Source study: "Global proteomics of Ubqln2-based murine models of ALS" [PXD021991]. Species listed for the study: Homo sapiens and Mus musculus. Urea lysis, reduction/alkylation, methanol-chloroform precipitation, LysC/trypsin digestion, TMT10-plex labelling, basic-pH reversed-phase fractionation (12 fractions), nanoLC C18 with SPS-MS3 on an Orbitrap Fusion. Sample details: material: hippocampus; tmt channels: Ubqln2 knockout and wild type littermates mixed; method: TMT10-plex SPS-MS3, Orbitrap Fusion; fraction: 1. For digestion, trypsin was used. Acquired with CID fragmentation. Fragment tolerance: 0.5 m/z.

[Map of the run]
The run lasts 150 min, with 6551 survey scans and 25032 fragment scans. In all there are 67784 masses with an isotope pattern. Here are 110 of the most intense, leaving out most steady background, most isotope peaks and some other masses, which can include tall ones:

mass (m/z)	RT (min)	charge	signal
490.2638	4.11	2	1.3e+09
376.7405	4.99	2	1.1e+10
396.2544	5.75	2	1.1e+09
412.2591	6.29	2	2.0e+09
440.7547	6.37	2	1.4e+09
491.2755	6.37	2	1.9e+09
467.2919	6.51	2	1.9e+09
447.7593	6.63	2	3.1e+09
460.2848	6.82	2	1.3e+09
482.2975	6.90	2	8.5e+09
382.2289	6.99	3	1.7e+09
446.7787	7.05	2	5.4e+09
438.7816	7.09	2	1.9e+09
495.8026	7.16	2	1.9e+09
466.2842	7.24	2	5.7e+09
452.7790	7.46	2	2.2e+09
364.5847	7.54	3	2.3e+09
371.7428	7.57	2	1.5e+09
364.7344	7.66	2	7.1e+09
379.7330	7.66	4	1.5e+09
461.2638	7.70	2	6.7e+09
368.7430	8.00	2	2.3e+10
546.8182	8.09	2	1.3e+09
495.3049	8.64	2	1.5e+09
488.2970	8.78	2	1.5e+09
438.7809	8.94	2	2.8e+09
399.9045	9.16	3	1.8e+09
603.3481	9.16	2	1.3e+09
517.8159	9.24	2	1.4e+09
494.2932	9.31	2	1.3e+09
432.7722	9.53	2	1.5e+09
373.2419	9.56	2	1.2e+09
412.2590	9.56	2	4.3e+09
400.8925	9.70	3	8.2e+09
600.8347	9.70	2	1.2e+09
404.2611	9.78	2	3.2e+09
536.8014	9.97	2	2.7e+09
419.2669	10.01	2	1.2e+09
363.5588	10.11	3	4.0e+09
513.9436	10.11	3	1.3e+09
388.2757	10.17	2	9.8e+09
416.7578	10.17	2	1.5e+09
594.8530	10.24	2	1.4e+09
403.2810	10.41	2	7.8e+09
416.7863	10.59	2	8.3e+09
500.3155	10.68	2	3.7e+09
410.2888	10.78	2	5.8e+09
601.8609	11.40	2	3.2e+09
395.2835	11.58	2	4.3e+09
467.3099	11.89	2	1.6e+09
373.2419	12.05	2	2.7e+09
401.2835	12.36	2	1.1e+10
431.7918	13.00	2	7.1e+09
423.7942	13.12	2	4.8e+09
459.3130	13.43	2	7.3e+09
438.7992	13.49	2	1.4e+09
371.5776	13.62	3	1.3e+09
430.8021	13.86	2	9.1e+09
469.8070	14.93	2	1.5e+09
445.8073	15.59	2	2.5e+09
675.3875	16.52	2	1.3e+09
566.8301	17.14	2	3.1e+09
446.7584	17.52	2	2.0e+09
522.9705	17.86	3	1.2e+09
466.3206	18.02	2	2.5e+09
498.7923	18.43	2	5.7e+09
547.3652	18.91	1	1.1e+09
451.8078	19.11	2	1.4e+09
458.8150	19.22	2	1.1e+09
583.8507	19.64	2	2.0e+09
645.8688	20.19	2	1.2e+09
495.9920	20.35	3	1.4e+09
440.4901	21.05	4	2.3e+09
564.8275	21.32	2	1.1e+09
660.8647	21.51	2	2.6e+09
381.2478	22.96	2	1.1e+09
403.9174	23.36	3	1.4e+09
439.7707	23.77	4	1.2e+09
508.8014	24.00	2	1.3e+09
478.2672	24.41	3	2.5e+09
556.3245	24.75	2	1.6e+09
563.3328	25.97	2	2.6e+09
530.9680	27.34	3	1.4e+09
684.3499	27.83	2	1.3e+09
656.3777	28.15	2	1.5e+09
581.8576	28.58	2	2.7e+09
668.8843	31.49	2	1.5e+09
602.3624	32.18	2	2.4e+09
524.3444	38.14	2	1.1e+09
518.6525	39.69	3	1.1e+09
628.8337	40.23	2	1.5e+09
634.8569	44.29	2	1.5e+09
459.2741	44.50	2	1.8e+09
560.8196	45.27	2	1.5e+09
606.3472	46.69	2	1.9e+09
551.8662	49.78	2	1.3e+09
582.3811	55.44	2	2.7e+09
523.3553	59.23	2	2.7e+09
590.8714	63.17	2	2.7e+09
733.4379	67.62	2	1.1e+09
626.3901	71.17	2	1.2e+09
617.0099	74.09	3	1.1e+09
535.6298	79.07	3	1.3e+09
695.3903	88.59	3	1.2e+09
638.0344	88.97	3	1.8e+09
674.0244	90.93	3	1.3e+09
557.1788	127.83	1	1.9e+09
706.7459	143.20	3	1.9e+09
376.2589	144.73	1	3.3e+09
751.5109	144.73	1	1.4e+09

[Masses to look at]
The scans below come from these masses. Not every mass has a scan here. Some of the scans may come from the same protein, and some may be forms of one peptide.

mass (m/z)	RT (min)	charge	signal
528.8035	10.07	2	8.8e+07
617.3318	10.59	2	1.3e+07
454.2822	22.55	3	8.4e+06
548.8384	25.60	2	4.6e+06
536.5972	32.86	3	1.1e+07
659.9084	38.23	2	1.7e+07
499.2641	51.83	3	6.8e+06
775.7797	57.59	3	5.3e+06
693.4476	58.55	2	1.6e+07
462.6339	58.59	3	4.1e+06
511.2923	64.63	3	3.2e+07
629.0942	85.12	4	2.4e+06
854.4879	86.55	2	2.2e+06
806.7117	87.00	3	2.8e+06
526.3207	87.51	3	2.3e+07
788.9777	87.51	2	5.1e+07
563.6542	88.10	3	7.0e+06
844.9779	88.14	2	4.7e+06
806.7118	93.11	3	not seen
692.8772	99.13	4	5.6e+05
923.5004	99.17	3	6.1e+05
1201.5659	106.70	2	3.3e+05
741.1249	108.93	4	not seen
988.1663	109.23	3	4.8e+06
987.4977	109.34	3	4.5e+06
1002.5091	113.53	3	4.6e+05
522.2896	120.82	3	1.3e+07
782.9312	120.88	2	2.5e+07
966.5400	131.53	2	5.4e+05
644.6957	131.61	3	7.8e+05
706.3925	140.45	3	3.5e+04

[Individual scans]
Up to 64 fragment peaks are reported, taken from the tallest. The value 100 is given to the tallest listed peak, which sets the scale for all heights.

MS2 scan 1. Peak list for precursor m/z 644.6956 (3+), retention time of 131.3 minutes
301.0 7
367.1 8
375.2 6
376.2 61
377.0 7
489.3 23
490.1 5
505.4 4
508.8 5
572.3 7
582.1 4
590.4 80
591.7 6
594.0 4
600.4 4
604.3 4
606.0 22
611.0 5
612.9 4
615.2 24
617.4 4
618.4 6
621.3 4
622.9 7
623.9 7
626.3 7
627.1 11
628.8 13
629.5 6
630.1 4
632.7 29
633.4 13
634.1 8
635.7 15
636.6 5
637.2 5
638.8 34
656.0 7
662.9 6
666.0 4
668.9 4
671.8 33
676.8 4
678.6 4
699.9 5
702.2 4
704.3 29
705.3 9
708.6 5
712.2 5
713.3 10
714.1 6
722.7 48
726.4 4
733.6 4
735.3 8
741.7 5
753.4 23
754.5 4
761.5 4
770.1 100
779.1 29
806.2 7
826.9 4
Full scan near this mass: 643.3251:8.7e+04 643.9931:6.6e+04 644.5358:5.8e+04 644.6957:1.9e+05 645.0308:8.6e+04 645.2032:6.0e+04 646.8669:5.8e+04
Assignment: [TMT6plex]-MPFVPTNYYTLK[TMT6plex]
Confidence: 0.90
Other candidates: none close
Fragment assignments: 376.2: y1 | 377.0: y1 iso1 | 489.3: y2 | 590.4: y3 or b8 2+ | 615.2: y8 2+ | 638.8: precursor-H2O 3+ | 671.8: b9 2+ | 704.3: b4 | 705.3: b4 iso1 | 713.3: b10-H2O 2+ | 722.7: b10 2+ | 753.4: y4 | 754.5: y4 iso1 | 770.1: b11-H2O 2+ | 779.1: b11 2+

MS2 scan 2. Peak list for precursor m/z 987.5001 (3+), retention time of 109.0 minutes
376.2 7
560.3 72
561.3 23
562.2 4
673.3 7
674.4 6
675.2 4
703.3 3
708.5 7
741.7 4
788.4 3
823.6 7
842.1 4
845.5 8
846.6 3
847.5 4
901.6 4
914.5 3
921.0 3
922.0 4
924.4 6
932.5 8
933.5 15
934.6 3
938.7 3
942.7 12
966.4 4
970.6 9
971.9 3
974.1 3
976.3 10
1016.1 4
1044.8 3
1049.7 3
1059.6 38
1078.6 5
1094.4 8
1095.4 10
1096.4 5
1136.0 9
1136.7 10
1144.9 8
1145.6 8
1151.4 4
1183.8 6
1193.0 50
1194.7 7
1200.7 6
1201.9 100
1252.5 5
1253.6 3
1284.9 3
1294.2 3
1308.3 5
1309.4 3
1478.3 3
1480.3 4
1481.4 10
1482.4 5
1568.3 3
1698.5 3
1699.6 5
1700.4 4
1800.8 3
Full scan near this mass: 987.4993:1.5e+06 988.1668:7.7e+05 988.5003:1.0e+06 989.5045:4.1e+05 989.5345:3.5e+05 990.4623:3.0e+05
Assignment: [TMT6plex]-YTDVDTGLGTDLSMTTQSGDLPSK[TMT6plex]
Confidence: 0.99
Other candidates: none close
Fragment assignments: 376.2: y1 | 560.3: y3 | 561.3: y3 iso1 | 673.3: y4 | 708.5: b4 | 788.4: y5 | 845.5: y6 | 846.6: y6 iso1 | 914.5: y7-H2O | 924.4: b6 | 932.5: y7 | 1094.4: b8 | 1144.9: b20 2+ | 1151.4: b9 | 1252.5: b10 | 1253.6: b10 iso1

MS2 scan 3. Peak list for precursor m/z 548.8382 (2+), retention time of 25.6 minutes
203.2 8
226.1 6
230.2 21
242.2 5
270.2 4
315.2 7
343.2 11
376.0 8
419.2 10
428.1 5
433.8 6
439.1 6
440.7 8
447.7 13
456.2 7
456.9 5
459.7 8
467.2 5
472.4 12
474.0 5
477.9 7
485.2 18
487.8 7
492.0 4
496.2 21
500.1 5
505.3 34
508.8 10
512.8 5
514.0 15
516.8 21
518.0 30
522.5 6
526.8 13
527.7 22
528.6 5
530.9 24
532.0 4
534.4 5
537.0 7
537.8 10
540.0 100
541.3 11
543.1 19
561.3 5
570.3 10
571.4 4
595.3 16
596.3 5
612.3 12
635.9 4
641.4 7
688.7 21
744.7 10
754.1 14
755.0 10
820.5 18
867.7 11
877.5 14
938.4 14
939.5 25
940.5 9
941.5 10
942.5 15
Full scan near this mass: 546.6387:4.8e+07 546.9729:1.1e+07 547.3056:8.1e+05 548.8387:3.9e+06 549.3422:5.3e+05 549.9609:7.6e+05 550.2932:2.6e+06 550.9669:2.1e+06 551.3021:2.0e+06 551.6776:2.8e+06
Assignment: [TMT6plex]-LLRPQGPS
Confidence: 0.99
Other candidates: none close
Fragment assignments: 203.2: y2 | 315.2: a1 | 343.2: b1 | 428.1: a2 | 456.2: b2 | 467.2: y5-H2O | 485.2: y5 | 540.0: precursor-H2O 2+ | 595.3: b3-NH3 | 596.3: b3-NH3 iso1 | 612.3: b3 | 641.4: y6 | 754.1: y7 | 820.5: b5-NH3 | 877.5: b6-NH3

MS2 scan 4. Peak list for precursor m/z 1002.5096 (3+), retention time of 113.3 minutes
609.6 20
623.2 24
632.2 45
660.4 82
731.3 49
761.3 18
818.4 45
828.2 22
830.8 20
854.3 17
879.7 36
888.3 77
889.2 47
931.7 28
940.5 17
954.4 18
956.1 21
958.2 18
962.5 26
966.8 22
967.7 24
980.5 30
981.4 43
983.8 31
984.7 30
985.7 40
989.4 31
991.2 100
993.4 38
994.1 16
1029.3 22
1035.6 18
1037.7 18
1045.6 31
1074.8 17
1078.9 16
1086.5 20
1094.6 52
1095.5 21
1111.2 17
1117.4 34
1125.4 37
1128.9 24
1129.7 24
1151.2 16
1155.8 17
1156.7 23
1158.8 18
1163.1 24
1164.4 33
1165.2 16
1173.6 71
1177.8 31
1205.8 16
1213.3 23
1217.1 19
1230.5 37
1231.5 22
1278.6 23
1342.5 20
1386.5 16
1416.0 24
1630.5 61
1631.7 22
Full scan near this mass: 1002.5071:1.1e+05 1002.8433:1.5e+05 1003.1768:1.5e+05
Assignment: [TMT6plex]-TMSIVSYNHLGNNDGQNLSAPLQFR
Confidence: 0.99
Other candidates: none close
Fragment assignments: 632.2: b9 2+ | 660.4: y5 | 731.3: y6 | 761.3: b5 | 818.4: y7 | 830.8: b13 2+ | 888.3: b14 2+ | 931.7: y8 | 981.4: b16 2+ | 1045.6: y9 | 1094.6: b18 2+ | 1125.4: b8 | 1173.6: y10 | 1230.5: y11 | 1231.5: y11 iso1 | 1278.6: b22 2+ | 1630.5: y15

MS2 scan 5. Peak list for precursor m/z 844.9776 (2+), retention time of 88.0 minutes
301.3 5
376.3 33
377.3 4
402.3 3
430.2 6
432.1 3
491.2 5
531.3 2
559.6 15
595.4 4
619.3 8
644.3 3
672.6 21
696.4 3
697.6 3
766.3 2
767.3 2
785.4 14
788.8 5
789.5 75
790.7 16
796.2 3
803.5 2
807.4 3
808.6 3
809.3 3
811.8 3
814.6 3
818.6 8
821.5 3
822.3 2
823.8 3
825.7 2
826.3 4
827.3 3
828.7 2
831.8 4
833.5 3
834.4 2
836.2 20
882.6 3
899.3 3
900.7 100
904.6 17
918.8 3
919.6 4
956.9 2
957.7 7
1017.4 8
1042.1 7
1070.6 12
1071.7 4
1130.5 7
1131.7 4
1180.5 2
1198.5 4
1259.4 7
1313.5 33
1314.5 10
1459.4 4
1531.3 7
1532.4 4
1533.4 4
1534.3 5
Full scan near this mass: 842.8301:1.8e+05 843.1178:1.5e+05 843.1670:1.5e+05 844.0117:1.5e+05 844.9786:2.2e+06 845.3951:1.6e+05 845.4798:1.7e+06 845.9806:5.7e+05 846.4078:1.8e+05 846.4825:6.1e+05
Assignment: [TMT6plex]-AEELLDGIQDK[TMT6plex]
Confidence: 0.99
Other candidates: none close
Fragment assignments: 301.3: b1 | 376.3: y1 | 377.3: y1 iso1 | 402.3: a2 | 430.2: b2 | 491.2: y2 | 531.3: a3 | 559.6: b3 | 619.3: y3 | 644.3: a4 | 672.6: b4 | 785.4: b5 | 789.5: y5 | 836.2: precursor-H2O 2+ | 882.6: b6-H2O | 900.7: b6 | 904.6: y6 | 1017.4: y7 | 1070.6: b8 | 1071.7: b8 iso1 | 1180.5: b9-H2O | 1198.5: b9 | 1313.5: b10 | 1314.5: b10 iso1

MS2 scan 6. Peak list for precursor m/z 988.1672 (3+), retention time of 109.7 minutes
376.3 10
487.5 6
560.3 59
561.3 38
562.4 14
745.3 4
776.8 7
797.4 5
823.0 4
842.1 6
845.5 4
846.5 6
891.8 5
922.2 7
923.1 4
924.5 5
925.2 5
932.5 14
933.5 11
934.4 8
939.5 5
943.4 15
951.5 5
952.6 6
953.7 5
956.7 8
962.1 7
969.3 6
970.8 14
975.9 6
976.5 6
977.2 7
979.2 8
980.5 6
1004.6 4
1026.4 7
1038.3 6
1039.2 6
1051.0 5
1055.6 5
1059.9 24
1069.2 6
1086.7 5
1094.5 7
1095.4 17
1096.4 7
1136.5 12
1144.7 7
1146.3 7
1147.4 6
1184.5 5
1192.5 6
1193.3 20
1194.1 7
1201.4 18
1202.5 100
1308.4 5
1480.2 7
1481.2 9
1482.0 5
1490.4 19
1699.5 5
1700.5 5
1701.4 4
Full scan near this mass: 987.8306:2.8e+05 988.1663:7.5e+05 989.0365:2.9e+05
Assignment: [TMT6plex]-YTDVDTGLGTDLSMTTQSGDLPSK[TMT6plex] via the M+2 peak
Confidence: 0.90
Other candidates: none close
Fragment assignments: 376.3: y1 | 560.3: y3 | 797.4: y13 2+ | 845.5: y6 | 924.5: b6 | 932.5: y7 | 1094.5: b8 | 1201.4: b21 2+

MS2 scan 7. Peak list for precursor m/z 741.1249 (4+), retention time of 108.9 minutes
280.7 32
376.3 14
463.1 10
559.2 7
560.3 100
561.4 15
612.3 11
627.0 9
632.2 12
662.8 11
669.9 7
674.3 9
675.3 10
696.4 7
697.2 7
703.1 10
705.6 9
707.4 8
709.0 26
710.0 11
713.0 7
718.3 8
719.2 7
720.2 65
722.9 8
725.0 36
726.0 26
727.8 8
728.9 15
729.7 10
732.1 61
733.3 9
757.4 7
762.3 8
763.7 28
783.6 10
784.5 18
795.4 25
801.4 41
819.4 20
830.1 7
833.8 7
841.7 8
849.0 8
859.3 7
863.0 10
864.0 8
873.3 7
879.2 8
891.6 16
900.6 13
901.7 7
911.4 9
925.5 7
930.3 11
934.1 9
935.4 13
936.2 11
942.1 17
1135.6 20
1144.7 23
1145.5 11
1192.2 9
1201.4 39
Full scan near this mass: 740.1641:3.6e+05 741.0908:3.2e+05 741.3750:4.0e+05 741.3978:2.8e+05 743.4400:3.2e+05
Assignment: [TMT6plex]-YTDVDTGLGTDLSMTTQSGDLPSK[TMT6plex] via the M+1 peak
Confidence: 0.80
Other candidates: none close
Fragment assignments: 280.7: y3 2+ | 376.3: y1 | 463.1: y2 | 560.3: y3 | 561.4: y3 iso1 | 732.1: b12-H2O 2+ or y12-H2O 2+ | 784.5: b13 2+ | 795.4: a5 | 891.6: b15-H2O 2+ | 900.6: b15 2+ | 934.1: y16 2+ | 942.1: b16-H2O 2+ | 1135.6: b20-H2O 2+ | 1144.7: b20 2+ or y9-NH3 | 1192.2: b21-H2O 2+ | 1201.4: b21 2+

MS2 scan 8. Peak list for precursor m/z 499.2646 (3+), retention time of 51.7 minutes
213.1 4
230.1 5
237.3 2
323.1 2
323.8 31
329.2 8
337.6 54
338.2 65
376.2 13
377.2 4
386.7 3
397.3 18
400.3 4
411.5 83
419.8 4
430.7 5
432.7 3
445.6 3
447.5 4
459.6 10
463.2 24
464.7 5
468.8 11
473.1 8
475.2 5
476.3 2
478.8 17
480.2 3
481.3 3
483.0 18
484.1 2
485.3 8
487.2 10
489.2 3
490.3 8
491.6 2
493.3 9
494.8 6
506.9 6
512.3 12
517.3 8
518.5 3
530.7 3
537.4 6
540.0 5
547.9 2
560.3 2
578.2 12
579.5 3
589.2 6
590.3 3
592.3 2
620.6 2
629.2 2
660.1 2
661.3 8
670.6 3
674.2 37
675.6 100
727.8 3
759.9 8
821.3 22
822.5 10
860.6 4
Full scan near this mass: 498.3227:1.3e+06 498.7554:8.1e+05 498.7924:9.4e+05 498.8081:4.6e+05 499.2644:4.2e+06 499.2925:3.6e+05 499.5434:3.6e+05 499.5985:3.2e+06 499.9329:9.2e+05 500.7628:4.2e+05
Assignment: [TMT6plex]-C[Carbamidomethyl]FHFPDSK[TMT6plex]
Confidence: 0.98
Other candidates: none close
Fragment assignments: 337.6: b3 2+ | 338.2: y4 2+ | 376.2: y1 | 377.2: y1 iso1 | 411.5: b4 2+ or y5 2+ | 459.6: b5 2+ | 463.2: y2 | 480.2: y6 2+ | 493.3: precursor-H2O 3+ | 517.3: b6 2+ | 578.2: y3 | 674.2: b3 | 821.3: b4

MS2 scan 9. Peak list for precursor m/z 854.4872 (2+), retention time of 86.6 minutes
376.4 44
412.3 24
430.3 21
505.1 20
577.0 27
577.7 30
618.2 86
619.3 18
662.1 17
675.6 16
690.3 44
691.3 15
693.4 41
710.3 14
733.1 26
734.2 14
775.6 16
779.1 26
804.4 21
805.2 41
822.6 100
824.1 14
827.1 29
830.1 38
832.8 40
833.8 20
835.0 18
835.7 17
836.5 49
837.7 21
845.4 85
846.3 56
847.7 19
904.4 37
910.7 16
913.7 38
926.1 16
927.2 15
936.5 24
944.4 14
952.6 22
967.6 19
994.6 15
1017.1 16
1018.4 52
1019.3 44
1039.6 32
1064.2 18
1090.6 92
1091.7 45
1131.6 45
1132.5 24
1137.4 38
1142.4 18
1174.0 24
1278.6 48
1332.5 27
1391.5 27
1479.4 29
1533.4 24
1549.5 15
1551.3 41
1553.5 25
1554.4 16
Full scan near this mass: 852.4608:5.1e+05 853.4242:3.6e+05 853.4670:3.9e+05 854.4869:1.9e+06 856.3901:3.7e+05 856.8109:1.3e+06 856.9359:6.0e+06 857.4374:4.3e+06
Assignment: [TMT6plex]-SLFLNGNDIEK[TMT6plex]
Confidence: 0.99
Other candidates: none close
Fragment assignments: 376.4: y1 | 412.3: b2-H2O | 430.3: b2 | 505.1: y2 | 618.2: y3 | 619.3: y3 iso1 | 690.3: b4 | 691.3: b4 iso1 | 804.4: b5 | 845.4: precursor-H2O 2+ | 904.4: y6 | 1018.4: y7 | 1090.6: b8 | 1091.7: b8 iso1 | 1131.6: y8 | 1132.5: y8 iso1 | 1278.6: y9 | 1332.5: b10 | 1391.5: y10

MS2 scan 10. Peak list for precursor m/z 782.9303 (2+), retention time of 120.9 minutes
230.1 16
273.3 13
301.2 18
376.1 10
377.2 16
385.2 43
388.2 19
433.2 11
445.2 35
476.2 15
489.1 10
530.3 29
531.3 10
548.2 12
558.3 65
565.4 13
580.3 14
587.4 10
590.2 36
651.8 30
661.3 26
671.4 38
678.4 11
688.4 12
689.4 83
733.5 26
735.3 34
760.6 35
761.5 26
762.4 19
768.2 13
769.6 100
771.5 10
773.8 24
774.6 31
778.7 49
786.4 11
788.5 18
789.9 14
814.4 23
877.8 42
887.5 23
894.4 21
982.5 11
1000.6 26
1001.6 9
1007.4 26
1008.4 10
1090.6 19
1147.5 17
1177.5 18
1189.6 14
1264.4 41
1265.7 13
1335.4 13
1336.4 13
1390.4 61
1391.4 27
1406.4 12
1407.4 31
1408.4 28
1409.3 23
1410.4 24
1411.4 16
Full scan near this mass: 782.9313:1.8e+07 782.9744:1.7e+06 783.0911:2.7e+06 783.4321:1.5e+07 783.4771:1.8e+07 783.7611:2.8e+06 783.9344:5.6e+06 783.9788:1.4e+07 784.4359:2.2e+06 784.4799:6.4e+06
Assignment: [TMT6plex]-ASGIIDTLFQDR
Confidence: 0.99
Other candidates: none close
Fragment assignments: 273.3: a1 | 301.2: b1 | 388.2: b2 | 445.2: b3 | 530.3: a4 | 548.2: y4-NH3 | 558.3: b4 | 661.3: y5-NH3 | 671.4: b5 | 773.8: precursor-H2O 2+ | 786.4: b6 | 887.5: b7 | 894.4: y7 | 982.5: b8-H2O | 1000.6: b8 | 1001.6: b8 iso1 | 1007.4: y8 | 1008.4: y8 iso1 | 1147.5: b9 | 1177.5: y10 | 1264.4: y11

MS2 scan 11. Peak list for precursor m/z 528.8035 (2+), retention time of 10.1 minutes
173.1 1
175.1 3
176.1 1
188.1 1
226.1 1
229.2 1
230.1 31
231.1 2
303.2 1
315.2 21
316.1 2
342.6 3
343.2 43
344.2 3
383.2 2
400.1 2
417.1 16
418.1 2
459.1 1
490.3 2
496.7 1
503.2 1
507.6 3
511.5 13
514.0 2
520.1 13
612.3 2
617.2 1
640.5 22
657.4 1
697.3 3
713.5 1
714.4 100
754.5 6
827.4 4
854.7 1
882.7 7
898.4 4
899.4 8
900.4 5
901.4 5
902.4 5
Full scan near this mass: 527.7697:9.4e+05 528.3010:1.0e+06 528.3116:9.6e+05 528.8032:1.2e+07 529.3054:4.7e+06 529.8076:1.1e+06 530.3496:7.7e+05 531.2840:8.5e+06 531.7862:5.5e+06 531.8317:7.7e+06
Assignment: [TMT6plex]-LPAENQR
Confidence: 0.99
Other candidates: none close
Fragment assignments: 175.1: y1 | 315.2: a1 | 343.2: b1 | 400.1: y3-NH3 | 417.1: y3 | 418.1: y3 iso1 | 511.5: b3 | 520.1: precursor-H2O 2+ | 640.5: b4 | 697.3: y6-NH3 | 714.4: y6 | 754.5: b5 | 882.7: b6

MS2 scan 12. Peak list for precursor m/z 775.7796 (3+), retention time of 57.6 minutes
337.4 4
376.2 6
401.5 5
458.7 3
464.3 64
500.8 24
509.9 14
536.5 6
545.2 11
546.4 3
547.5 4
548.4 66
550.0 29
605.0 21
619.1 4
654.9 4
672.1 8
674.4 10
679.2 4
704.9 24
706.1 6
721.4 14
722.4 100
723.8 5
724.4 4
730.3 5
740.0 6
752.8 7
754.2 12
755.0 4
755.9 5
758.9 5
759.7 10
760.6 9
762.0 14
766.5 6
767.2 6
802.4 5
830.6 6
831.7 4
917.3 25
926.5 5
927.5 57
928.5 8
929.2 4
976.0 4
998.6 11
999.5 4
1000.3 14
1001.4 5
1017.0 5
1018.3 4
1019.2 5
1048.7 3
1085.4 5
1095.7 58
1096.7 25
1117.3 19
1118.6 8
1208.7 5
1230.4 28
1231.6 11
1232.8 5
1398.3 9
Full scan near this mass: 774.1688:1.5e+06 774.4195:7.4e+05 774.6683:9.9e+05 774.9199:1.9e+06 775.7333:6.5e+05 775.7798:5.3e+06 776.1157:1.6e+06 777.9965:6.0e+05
Assignment: [TMT6plex]-DAEEQDTVLPAPPK[TMT6plex]K[TMT6plex]
Confidence: 0.99
Other candidates: none close
Fragment assignments: 376.2: y1 | 464.3: y4 2+ | 500.8: b7-H2O 2+ | 509.9: b7 2+ | 545.2: b3 | 548.4: y6 2+ | 605.0: y7 2+ | 704.9: y9 2+ | 802.4: b5 | 830.6: y3 | 831.7: y3 iso1 | 917.3: b6 | 927.5: y4 | 928.5: y4 iso1 | 998.6: y5 | 999.5: y5 iso1 | 1000.3: b7-H2O | 1018.3: b7 | 1095.7: y6 | 1096.7: y6 iso1 | 1208.7: y7 | 1230.4: b9 | 1231.6: b9 iso1

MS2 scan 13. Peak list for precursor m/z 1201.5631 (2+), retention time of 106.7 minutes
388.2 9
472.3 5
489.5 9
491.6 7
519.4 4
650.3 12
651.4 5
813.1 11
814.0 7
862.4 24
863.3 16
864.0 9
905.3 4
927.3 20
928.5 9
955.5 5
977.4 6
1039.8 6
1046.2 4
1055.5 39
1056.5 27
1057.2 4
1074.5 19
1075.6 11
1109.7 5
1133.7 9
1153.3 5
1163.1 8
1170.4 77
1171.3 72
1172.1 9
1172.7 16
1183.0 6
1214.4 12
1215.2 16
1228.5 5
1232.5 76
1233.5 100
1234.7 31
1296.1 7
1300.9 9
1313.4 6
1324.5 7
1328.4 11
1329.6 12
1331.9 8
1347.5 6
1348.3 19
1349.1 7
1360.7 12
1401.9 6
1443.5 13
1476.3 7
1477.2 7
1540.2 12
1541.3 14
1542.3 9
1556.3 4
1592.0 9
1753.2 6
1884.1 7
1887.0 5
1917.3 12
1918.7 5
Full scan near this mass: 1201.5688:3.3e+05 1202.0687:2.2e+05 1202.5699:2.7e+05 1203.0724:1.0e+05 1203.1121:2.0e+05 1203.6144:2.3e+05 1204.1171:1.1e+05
Assignment: [TMT6plex]-ASMMYLEN[Deamidated]GTPDTAAMALER
Confidence: 0.98
Other candidates: none close
Fragment assignments: 388.2: b2 | 519.4: b3 | 650.3: b4 | 651.4: b4 iso1 | 813.1: b5 | 814.0: b5 iso1 | 862.4: y8 | 863.3: y8 iso1 | 977.4: y9 | 1055.5: b7 | 1056.5: b7 iso1 | 1074.5: y10 | 1075.6: y10 iso1 | 1153.3: b8-NH3 | 1170.4: b8 | 1171.3: b8 iso1 | 1214.4: y12-H2O | 1232.5: y12 | 1328.4: b10 | 1329.6: y13-H2O | 1347.5: y13

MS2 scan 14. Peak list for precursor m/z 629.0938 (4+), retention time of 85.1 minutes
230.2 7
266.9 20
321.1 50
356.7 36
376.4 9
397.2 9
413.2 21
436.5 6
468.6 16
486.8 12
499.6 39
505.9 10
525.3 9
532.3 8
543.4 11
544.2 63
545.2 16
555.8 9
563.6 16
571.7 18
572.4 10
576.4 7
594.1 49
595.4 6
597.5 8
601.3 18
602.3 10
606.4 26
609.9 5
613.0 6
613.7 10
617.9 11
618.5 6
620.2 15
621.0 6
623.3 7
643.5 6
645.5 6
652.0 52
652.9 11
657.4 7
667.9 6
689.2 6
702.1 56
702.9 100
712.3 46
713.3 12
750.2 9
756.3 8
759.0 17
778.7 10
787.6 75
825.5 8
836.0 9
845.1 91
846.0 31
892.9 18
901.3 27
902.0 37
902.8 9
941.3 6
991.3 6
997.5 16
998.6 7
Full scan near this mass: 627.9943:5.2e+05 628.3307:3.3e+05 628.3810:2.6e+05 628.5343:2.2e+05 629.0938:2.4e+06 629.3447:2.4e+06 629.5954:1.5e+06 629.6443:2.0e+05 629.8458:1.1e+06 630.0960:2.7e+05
Assignment: [TMT6plex]-SLNPALDGLTC[Carbamidomethyl]GLTSHDK[TMT6plex]R
Confidence: 0.99
Other candidates: none close
Fragment assignments: 266.9: y2 2+ | 436.5: y5 2+ | 486.8: y6 2+ | 525.3: y12 3+ | 532.3: y2 | 543.4: y7 2+ | 544.2: b3 | 545.2: b3 iso1 | 555.8: b9 2+ | 571.7: y8 2+ | 597.5: b10-H2O 2+ | 606.4: b10 2+ | 623.3: b4-H2O | 652.0: y9 2+ | 657.4: y16 3+ | 702.9: y10 2+ | 712.3: b5 | 713.3: b5 iso1 | 759.0: y11 2+ | 787.6: y12 2+ | 825.5: b6 | 836.0: y13-H2O 2+ | 845.1: y13 2+ | 902.0: y14 2+ | 991.3: b17 2+ | 997.5: b8 | 998.6: b8 iso1

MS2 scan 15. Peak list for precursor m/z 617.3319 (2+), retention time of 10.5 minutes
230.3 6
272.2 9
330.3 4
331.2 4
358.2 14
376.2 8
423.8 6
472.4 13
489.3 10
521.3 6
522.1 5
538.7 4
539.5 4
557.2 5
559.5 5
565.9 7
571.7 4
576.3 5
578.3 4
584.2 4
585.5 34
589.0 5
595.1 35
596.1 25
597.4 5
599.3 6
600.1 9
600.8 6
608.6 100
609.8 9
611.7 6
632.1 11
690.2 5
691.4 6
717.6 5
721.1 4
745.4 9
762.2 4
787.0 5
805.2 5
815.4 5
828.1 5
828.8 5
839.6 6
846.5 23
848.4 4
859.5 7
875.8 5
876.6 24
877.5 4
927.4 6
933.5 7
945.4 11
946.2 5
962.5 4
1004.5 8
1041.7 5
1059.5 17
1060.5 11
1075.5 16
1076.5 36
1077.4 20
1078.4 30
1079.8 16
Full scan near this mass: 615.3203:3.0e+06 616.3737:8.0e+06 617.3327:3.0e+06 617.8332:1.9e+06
Assignment: [TMT6plex]-QNC[Carbamidomethyl]LTVNR
Confidence: 0.99
Other candidates: none close
Fragment assignments: 272.2: y2-NH3 | 330.3: a1 | 358.2: b1 | 472.4: b2 | 489.3: y4 | 608.6: precursor-H2O 2+ | 632.1: b3 | 745.4: b4 | 846.5: b5 | 876.6: y7 | 877.5: y7 iso1 | 945.4: b6 | 1041.7: b7-H2O | 1059.5: b7 | 1060.5: b7 iso1

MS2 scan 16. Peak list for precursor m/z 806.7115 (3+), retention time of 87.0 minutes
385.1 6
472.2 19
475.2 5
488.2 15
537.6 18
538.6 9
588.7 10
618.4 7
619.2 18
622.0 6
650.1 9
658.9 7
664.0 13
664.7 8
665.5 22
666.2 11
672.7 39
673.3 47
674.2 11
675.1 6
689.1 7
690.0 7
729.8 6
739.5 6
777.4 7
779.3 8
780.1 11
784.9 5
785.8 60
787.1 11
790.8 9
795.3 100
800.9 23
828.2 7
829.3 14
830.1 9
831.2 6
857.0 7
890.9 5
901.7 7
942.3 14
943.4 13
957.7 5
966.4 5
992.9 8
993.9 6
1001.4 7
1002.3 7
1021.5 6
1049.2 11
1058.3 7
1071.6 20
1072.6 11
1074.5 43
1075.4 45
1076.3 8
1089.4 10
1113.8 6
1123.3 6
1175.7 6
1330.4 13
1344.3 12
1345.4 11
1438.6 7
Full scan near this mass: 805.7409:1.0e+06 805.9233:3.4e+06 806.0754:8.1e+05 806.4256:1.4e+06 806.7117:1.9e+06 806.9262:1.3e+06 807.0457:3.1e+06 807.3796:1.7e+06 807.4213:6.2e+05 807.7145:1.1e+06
Assignment: [TMT6plex]-ASM[Oxidation]MYLEN[Deamidated]GTPDTAAMALER
Confidence: 0.40
Other candidates: none close
Fragment assignments: 488.2: y4 | 537.6: y10 2+ | 588.7: y11 2+ | 619.2: y5 | 664.0: b10-H2O 2+ | 672.7: b10 2+ | 729.8: y14-H2O 2+ | 795.3: y15 2+ | 800.9: precursor-H2O 3+ | 829.3: b5 | 830.1: b5 iso1 | 942.3: b6 or y17 2+ | 1001.4: b17 2+ | 1049.2: b18-H2O 2+ | 1074.5: y10

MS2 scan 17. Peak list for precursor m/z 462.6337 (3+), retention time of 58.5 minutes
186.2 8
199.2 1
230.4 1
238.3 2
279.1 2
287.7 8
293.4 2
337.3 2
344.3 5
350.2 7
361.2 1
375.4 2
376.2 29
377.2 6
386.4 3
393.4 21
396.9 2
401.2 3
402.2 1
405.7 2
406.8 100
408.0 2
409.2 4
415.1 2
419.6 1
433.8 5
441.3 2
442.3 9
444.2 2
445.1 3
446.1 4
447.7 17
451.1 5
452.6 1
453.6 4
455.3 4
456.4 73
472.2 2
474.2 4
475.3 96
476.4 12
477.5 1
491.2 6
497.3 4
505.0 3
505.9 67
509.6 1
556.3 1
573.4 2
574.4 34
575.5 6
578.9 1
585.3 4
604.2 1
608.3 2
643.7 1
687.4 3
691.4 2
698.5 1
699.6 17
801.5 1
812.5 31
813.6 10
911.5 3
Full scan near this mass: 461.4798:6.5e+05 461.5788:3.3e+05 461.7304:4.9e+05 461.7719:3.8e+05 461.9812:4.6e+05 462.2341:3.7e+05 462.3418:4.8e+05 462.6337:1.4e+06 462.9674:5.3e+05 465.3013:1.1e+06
Assignment: [TMT6plex]-QNINIVVK[TMT6plex]
Confidence: 0.99
Other candidates: none close
Fragment assignments: 287.7: y3 2+ | 344.3: y4 2+ | 350.2: b4 2+ | 376.2: y1 | 377.2: y1 iso1 | 401.2: y5 2+ | 406.8: b5 2+ | 447.7: b6-H2O 2+ or b6-NH3 2+ | 456.4: b6 2+ | 472.2: b2 | 475.3: y2 | 476.4: y2 iso1 | 505.9: b7 2+ | 574.4: y3 | 575.5: y3 iso1 | 585.3: b3 | 687.4: y4 | 801.5: y5 | 812.5: b5 | 813.6: b5 iso1 | 911.5: b6

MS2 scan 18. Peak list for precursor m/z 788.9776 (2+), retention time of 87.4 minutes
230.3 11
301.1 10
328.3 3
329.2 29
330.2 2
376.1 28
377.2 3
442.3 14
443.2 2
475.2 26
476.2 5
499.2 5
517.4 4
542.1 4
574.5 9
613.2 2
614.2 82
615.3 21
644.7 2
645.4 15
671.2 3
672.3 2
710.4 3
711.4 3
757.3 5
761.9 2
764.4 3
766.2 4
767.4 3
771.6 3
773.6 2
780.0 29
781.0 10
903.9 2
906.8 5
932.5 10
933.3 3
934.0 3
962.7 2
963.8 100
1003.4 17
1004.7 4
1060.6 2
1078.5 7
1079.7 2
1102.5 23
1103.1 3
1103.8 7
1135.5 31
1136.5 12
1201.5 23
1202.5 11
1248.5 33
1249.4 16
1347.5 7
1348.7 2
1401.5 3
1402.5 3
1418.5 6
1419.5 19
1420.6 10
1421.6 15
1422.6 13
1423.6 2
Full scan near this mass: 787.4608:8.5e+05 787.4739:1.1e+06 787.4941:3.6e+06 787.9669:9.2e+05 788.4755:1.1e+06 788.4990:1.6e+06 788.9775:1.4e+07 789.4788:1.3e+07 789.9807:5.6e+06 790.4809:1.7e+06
Assignment: [TMT6plex]-VIGDGNFAVVK[TMT6plex]
Confidence: 0.99
Other candidates: none close
Fragment assignments: 301.1: a1 | 329.2: b1 | 376.1: y1 | 377.2: y1 iso1 | 442.3: b2 | 443.2: b2 iso1 | 475.2: y2 | 476.2: y2 iso1 | 499.2: b3 | 574.5: y3 | 614.2: b4 | 615.3: b4 iso1 | 645.4: y4 | 671.2: b5 | 757.3: a6 | 780.0: precursor-H2O 2+ | 932.5: b7 | 933.3: b7 iso1 | 1003.4: b8 | 1060.6: y8-H2O | 1078.5: y8 | 1079.7: y8 iso1 | 1102.5: b9 | 1135.5: y9 | 1136.5: y9 iso1 | 1201.5: b10 | 1202.5: b10 iso1 | 1248.5: y10 | 1249.4: y10 iso1

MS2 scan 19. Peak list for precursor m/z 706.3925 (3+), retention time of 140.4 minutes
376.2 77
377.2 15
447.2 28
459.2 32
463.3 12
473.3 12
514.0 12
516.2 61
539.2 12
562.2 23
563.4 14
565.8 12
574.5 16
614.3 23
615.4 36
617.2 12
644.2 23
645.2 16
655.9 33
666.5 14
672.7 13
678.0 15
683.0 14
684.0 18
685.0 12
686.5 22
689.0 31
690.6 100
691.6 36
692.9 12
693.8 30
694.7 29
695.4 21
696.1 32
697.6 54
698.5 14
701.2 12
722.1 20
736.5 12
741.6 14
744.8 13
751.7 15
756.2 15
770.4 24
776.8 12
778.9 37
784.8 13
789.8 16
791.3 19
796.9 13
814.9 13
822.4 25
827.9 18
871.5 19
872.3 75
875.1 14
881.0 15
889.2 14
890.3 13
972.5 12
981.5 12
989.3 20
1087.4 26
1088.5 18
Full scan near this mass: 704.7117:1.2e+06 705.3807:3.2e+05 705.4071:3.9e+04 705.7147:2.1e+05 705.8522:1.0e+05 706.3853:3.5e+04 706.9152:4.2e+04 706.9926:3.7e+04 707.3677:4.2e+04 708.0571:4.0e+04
Assignment: LFDSDPITVVLPEEVSK[TMT6plex]
Confidence: 0.99
Other candidates: none close
Fragment assignments: 376.2: y1 or b3 | 459.2: y6 2+ | 463.3: y2 | 562.2: y3 | 615.4: y9 2+ | 722.1: y11 2+ | 770.4: y12 2+ or b7-H2O | 778.9: b14 2+ | 827.9: y13 2+ or b15 2+ | 871.5: y14 2+ or b16 2+ | 889.2: b8 | 1087.4: b10 | 1088.5: b10 iso1

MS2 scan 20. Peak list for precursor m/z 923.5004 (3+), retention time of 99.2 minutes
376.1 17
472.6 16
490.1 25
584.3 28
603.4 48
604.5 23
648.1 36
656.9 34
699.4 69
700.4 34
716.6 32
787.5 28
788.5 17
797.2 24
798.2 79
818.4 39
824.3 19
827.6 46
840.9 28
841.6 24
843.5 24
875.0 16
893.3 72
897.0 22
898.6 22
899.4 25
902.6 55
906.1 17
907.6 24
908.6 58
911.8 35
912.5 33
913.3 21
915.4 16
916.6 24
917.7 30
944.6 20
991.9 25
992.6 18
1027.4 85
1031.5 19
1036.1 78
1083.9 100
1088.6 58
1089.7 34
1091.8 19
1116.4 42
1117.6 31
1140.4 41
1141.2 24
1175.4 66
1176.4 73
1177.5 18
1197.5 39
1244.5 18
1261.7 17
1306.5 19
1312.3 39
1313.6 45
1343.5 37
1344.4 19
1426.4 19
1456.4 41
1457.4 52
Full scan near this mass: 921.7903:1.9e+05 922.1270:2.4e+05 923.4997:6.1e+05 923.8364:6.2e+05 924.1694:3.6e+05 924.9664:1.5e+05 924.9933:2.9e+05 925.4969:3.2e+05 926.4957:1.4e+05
Assignment: [TMT6plex]-QIIDSGTGDQVLHSGDEALLNK[TMT6plex]
Confidence: 0.99
Other candidates: none close
Fragment assignments: 376.1: y1 | 472.6: b7 2+ | 490.1: y2 | 584.3: b3 | 603.4: y3 | 604.5: y3 iso1 | 656.9: y10 2+ | 699.4: b4 | 700.4: b4 iso1 | 716.6: y4 | 787.5: y5 | 788.5: y5 iso1 | 797.2: b13 2+ | 840.9: b14 2+ | 843.5: b6 | 899.4: y6-NH3 | 916.6: y6 | 944.6: b7 | 991.9: y17 2+ or b17 2+ | 1027.4: b18 2+ | 1031.5: y7 | 1083.9: b19 2+ or y19-H2O 2+ | 1088.6: y8 | 1089.7: y8 iso1 | 1116.4: b9 | 1117.6: b9 iso1 | 1175.4: y9 | 1244.5: b10 | 1312.3: y10 | 1343.5: b11 | 1344.4: b11 iso1

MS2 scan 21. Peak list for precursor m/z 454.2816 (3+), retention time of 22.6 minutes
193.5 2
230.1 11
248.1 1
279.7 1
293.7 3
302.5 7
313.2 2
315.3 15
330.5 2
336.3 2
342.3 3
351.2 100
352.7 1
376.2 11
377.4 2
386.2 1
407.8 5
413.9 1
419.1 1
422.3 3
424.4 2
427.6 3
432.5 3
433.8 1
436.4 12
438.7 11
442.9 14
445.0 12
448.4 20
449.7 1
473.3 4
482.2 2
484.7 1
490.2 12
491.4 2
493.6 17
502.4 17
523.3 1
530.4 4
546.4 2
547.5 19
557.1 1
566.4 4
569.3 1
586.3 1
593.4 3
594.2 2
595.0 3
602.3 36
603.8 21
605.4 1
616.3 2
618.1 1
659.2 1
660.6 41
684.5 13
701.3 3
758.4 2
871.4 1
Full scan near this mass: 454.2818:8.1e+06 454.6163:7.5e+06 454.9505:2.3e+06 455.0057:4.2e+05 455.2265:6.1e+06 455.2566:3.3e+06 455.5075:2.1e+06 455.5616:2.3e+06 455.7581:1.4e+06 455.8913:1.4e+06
Assignment: [TMT6plex]-RISDLGNK[TMT6plex]
Confidence: 0.99
Other candidates: none close
Fragment assignments: 293.7: b3 2+ | 342.3: b4-H2O 2+ | 351.2: b4 2+ | 376.2: y1 | 407.8: b5 2+ | 436.4: b6 2+ | 448.4: precursor-H2O 3+ | 473.3: y2-NH3 | 490.2: y2 | 491.4: y2 iso1 | 493.6: b7 2+ | 530.4: y3-NH3 | 547.5: y3 | 660.6: y4 | 684.5: b4-NH3 | 701.3: b4

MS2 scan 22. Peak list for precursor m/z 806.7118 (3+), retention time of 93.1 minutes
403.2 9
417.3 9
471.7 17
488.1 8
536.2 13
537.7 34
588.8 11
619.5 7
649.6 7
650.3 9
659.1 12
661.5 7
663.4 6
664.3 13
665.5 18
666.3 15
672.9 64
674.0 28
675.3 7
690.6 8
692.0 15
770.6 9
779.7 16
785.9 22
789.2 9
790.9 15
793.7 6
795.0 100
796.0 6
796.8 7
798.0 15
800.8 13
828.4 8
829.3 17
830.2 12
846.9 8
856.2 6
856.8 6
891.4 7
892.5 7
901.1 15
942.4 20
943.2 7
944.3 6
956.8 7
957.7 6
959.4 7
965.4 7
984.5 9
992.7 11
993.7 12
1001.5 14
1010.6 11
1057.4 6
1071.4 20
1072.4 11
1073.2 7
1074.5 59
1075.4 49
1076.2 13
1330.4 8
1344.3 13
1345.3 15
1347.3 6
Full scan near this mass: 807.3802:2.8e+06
Assignment: [TMT6plex]-ASM[Oxidation]MYLEN[Deamidated]GTPDTAAMALER
Confidence: 0.50
Other candidates: [TMT6plex]-ASMM[Oxidation]YLEN[Deamidated]GTPDTAAMALER (0.45)
Fragment assignments for the leading candidate: 417.3: y3 | 488.1: y4 | 536.2: b7 2+ | 537.7: y10 2+ | 588.8: y11 2+ | 672.9: b10 2+ | 795.0: y15 2+ | 800.8: precursor-H2O 3+ | 829.3: b5 | 891.4: b15-H2O 2+ | 942.4: b6 or y17 2+ | 956.8: b16-H2O 2+ | 959.4: y9-H2O | 1001.5: b17 2+ | 1057.4: y10-NH3 | 1071.4: b7 | 1072.4: b7 iso1 | 1074.5: y10 | 1075.4: y10 iso1

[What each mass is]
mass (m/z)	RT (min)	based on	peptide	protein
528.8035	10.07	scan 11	[TMT6plex]-LPAENQR	Cacna1a
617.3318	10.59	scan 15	[TMT6plex]-QNC[Carbamidomethyl]LTVNR	Cacna1a
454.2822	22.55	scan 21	[TMT6plex]-RISDLGNK[TMT6plex]	Wdr47
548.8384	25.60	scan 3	[TMT6plex]-LLRPQGPS	Vps13c
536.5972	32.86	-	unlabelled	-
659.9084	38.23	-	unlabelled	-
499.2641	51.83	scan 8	[TMT6plex]-C[Carbamidomethyl]FHFPDSK[TMT6plex]	Vps13c
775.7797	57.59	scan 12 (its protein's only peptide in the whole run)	[TMT6plex]-DAEEQDTVLPAPPK[TMT6plex]K[TMT6plex]	Ccsap (rests on one peptide)
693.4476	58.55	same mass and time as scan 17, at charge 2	[TMT6plex]-QNINIVVK[TMT6plex]	Vps13c
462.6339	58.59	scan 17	[TMT6plex]-QNINIVVK[TMT6plex]	Vps13c
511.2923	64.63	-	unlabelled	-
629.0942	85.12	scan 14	[TMT6plex]-SLNPALDGLTC[Carbamidomethyl]GLTSHDK[TMT6plex]R	Wdr47
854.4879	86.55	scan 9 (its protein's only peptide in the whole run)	[TMT6plex]-SLFLNGNDIEK[TMT6plex]	Slitrk3 (rests on one peptide)
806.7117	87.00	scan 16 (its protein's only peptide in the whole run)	[TMT6plex]-ASM[Oxidation]MYLEN[Deamidated]GTPDTAAMALER (only a guess)	Napg, if the peptide is right (rests on one peptide)
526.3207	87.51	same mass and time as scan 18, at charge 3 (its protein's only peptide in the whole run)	[TMT6plex]-VIGDGNFAVVK[TMT6plex]	Dclk2 (or a close relative) (rests on one peptide)
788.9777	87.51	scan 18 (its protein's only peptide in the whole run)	[TMT6plex]-VIGDGNFAVVK[TMT6plex]	Dclk2 (or a close relative) (rests on one peptide)
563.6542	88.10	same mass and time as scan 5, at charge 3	[TMT6plex]-AEELLDGIQDK[TMT6plex]	Npl
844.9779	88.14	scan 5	[TMT6plex]-AEELLDGIQDK[TMT6plex]	Npl
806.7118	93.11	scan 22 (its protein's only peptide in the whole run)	[TMT6plex]-ASM[Oxidation]MYLEN[Deamidated]GTPDTAAMALER (site uncertain)	Napg (rests on one peptide)
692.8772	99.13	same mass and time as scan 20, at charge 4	[TMT6plex]-QIIDSGTGDQVLHSGDEALLNK[TMT6plex]	Uncharacterized protein C3orf38 homolog (Q3TTL0)
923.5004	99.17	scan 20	[TMT6plex]-QIIDSGTGDQVLHSGDEALLNK[TMT6plex]	Uncharacterized protein C3orf38 homolog (Q3TTL0)
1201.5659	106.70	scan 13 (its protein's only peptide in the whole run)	[TMT6plex]-ASMMYLEN[Deamidated]GTPDTAAMALER	Napg (rests on one peptide)
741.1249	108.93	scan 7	[TMT6plex]-YTDVDTGLGTDLSMTTQSGDLPSK[TMT6plex] via the M+1 peak (uncertain)	Cacna1a, if the peptide is right
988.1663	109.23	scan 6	[TMT6plex]-YTDVDTGLGTDLSMTTQSGDLPSK[TMT6plex] via the M+2 peak	Cacna1a
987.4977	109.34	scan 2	[TMT6plex]-YTDVDTGLGTDLSMTTQSGDLPSK[TMT6plex]	Cacna1a
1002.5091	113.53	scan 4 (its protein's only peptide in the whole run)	[TMT6plex]-TMSIVSYNHLGNNDGQNLSAPLQFR	Isyna1 (rests on one peptide)
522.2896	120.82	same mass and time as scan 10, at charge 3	[TMT6plex]-ASGIIDTLFQDR	Clu
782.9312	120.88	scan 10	[TMT6plex]-ASGIIDTLFQDR	Clu
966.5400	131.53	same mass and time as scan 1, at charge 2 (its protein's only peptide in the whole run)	[TMT6plex]-MPFVPTNYYTLK[TMT6plex]	Amt (rests on one peptide)
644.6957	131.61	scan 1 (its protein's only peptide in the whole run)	[TMT6plex]-MPFVPTNYYTLK[TMT6plex]	Amt (rests on one peptide)
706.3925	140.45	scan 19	LFDSDPITVVLPEEVSK[TMT6plex]	Clu

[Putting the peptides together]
- Scans 2, 6, 11 and 15: 3 peptides of Voltage-dependent P/Q-type calcium channel subunit alpha-1A (Cacna1a, P97445). These scans cover residues 71-78, 2048-2054 and 2122-2145 of its 2368 residues. Scan 7 may belong here too.
- Scans 3, 8 and 17: 3 peptides of Intermembrane lipid transfer protein VPS13C (Vps13c, Q8BX70). These scans cover residues 1479-1486, 2186-2193 and 3741-3748 of its 3748 residues.
- Scans 10 and 19: 2 peptides of Clusterin (Clu, Q06890). These scans cover residues 182-193 and 408-424 of its 448 residues.
- Scans 14 and 21: 2 peptides of WD repeat-containing protein 47 (Wdr47, Q8CGF6). These scans cover residues 312-337 of its 920 residues.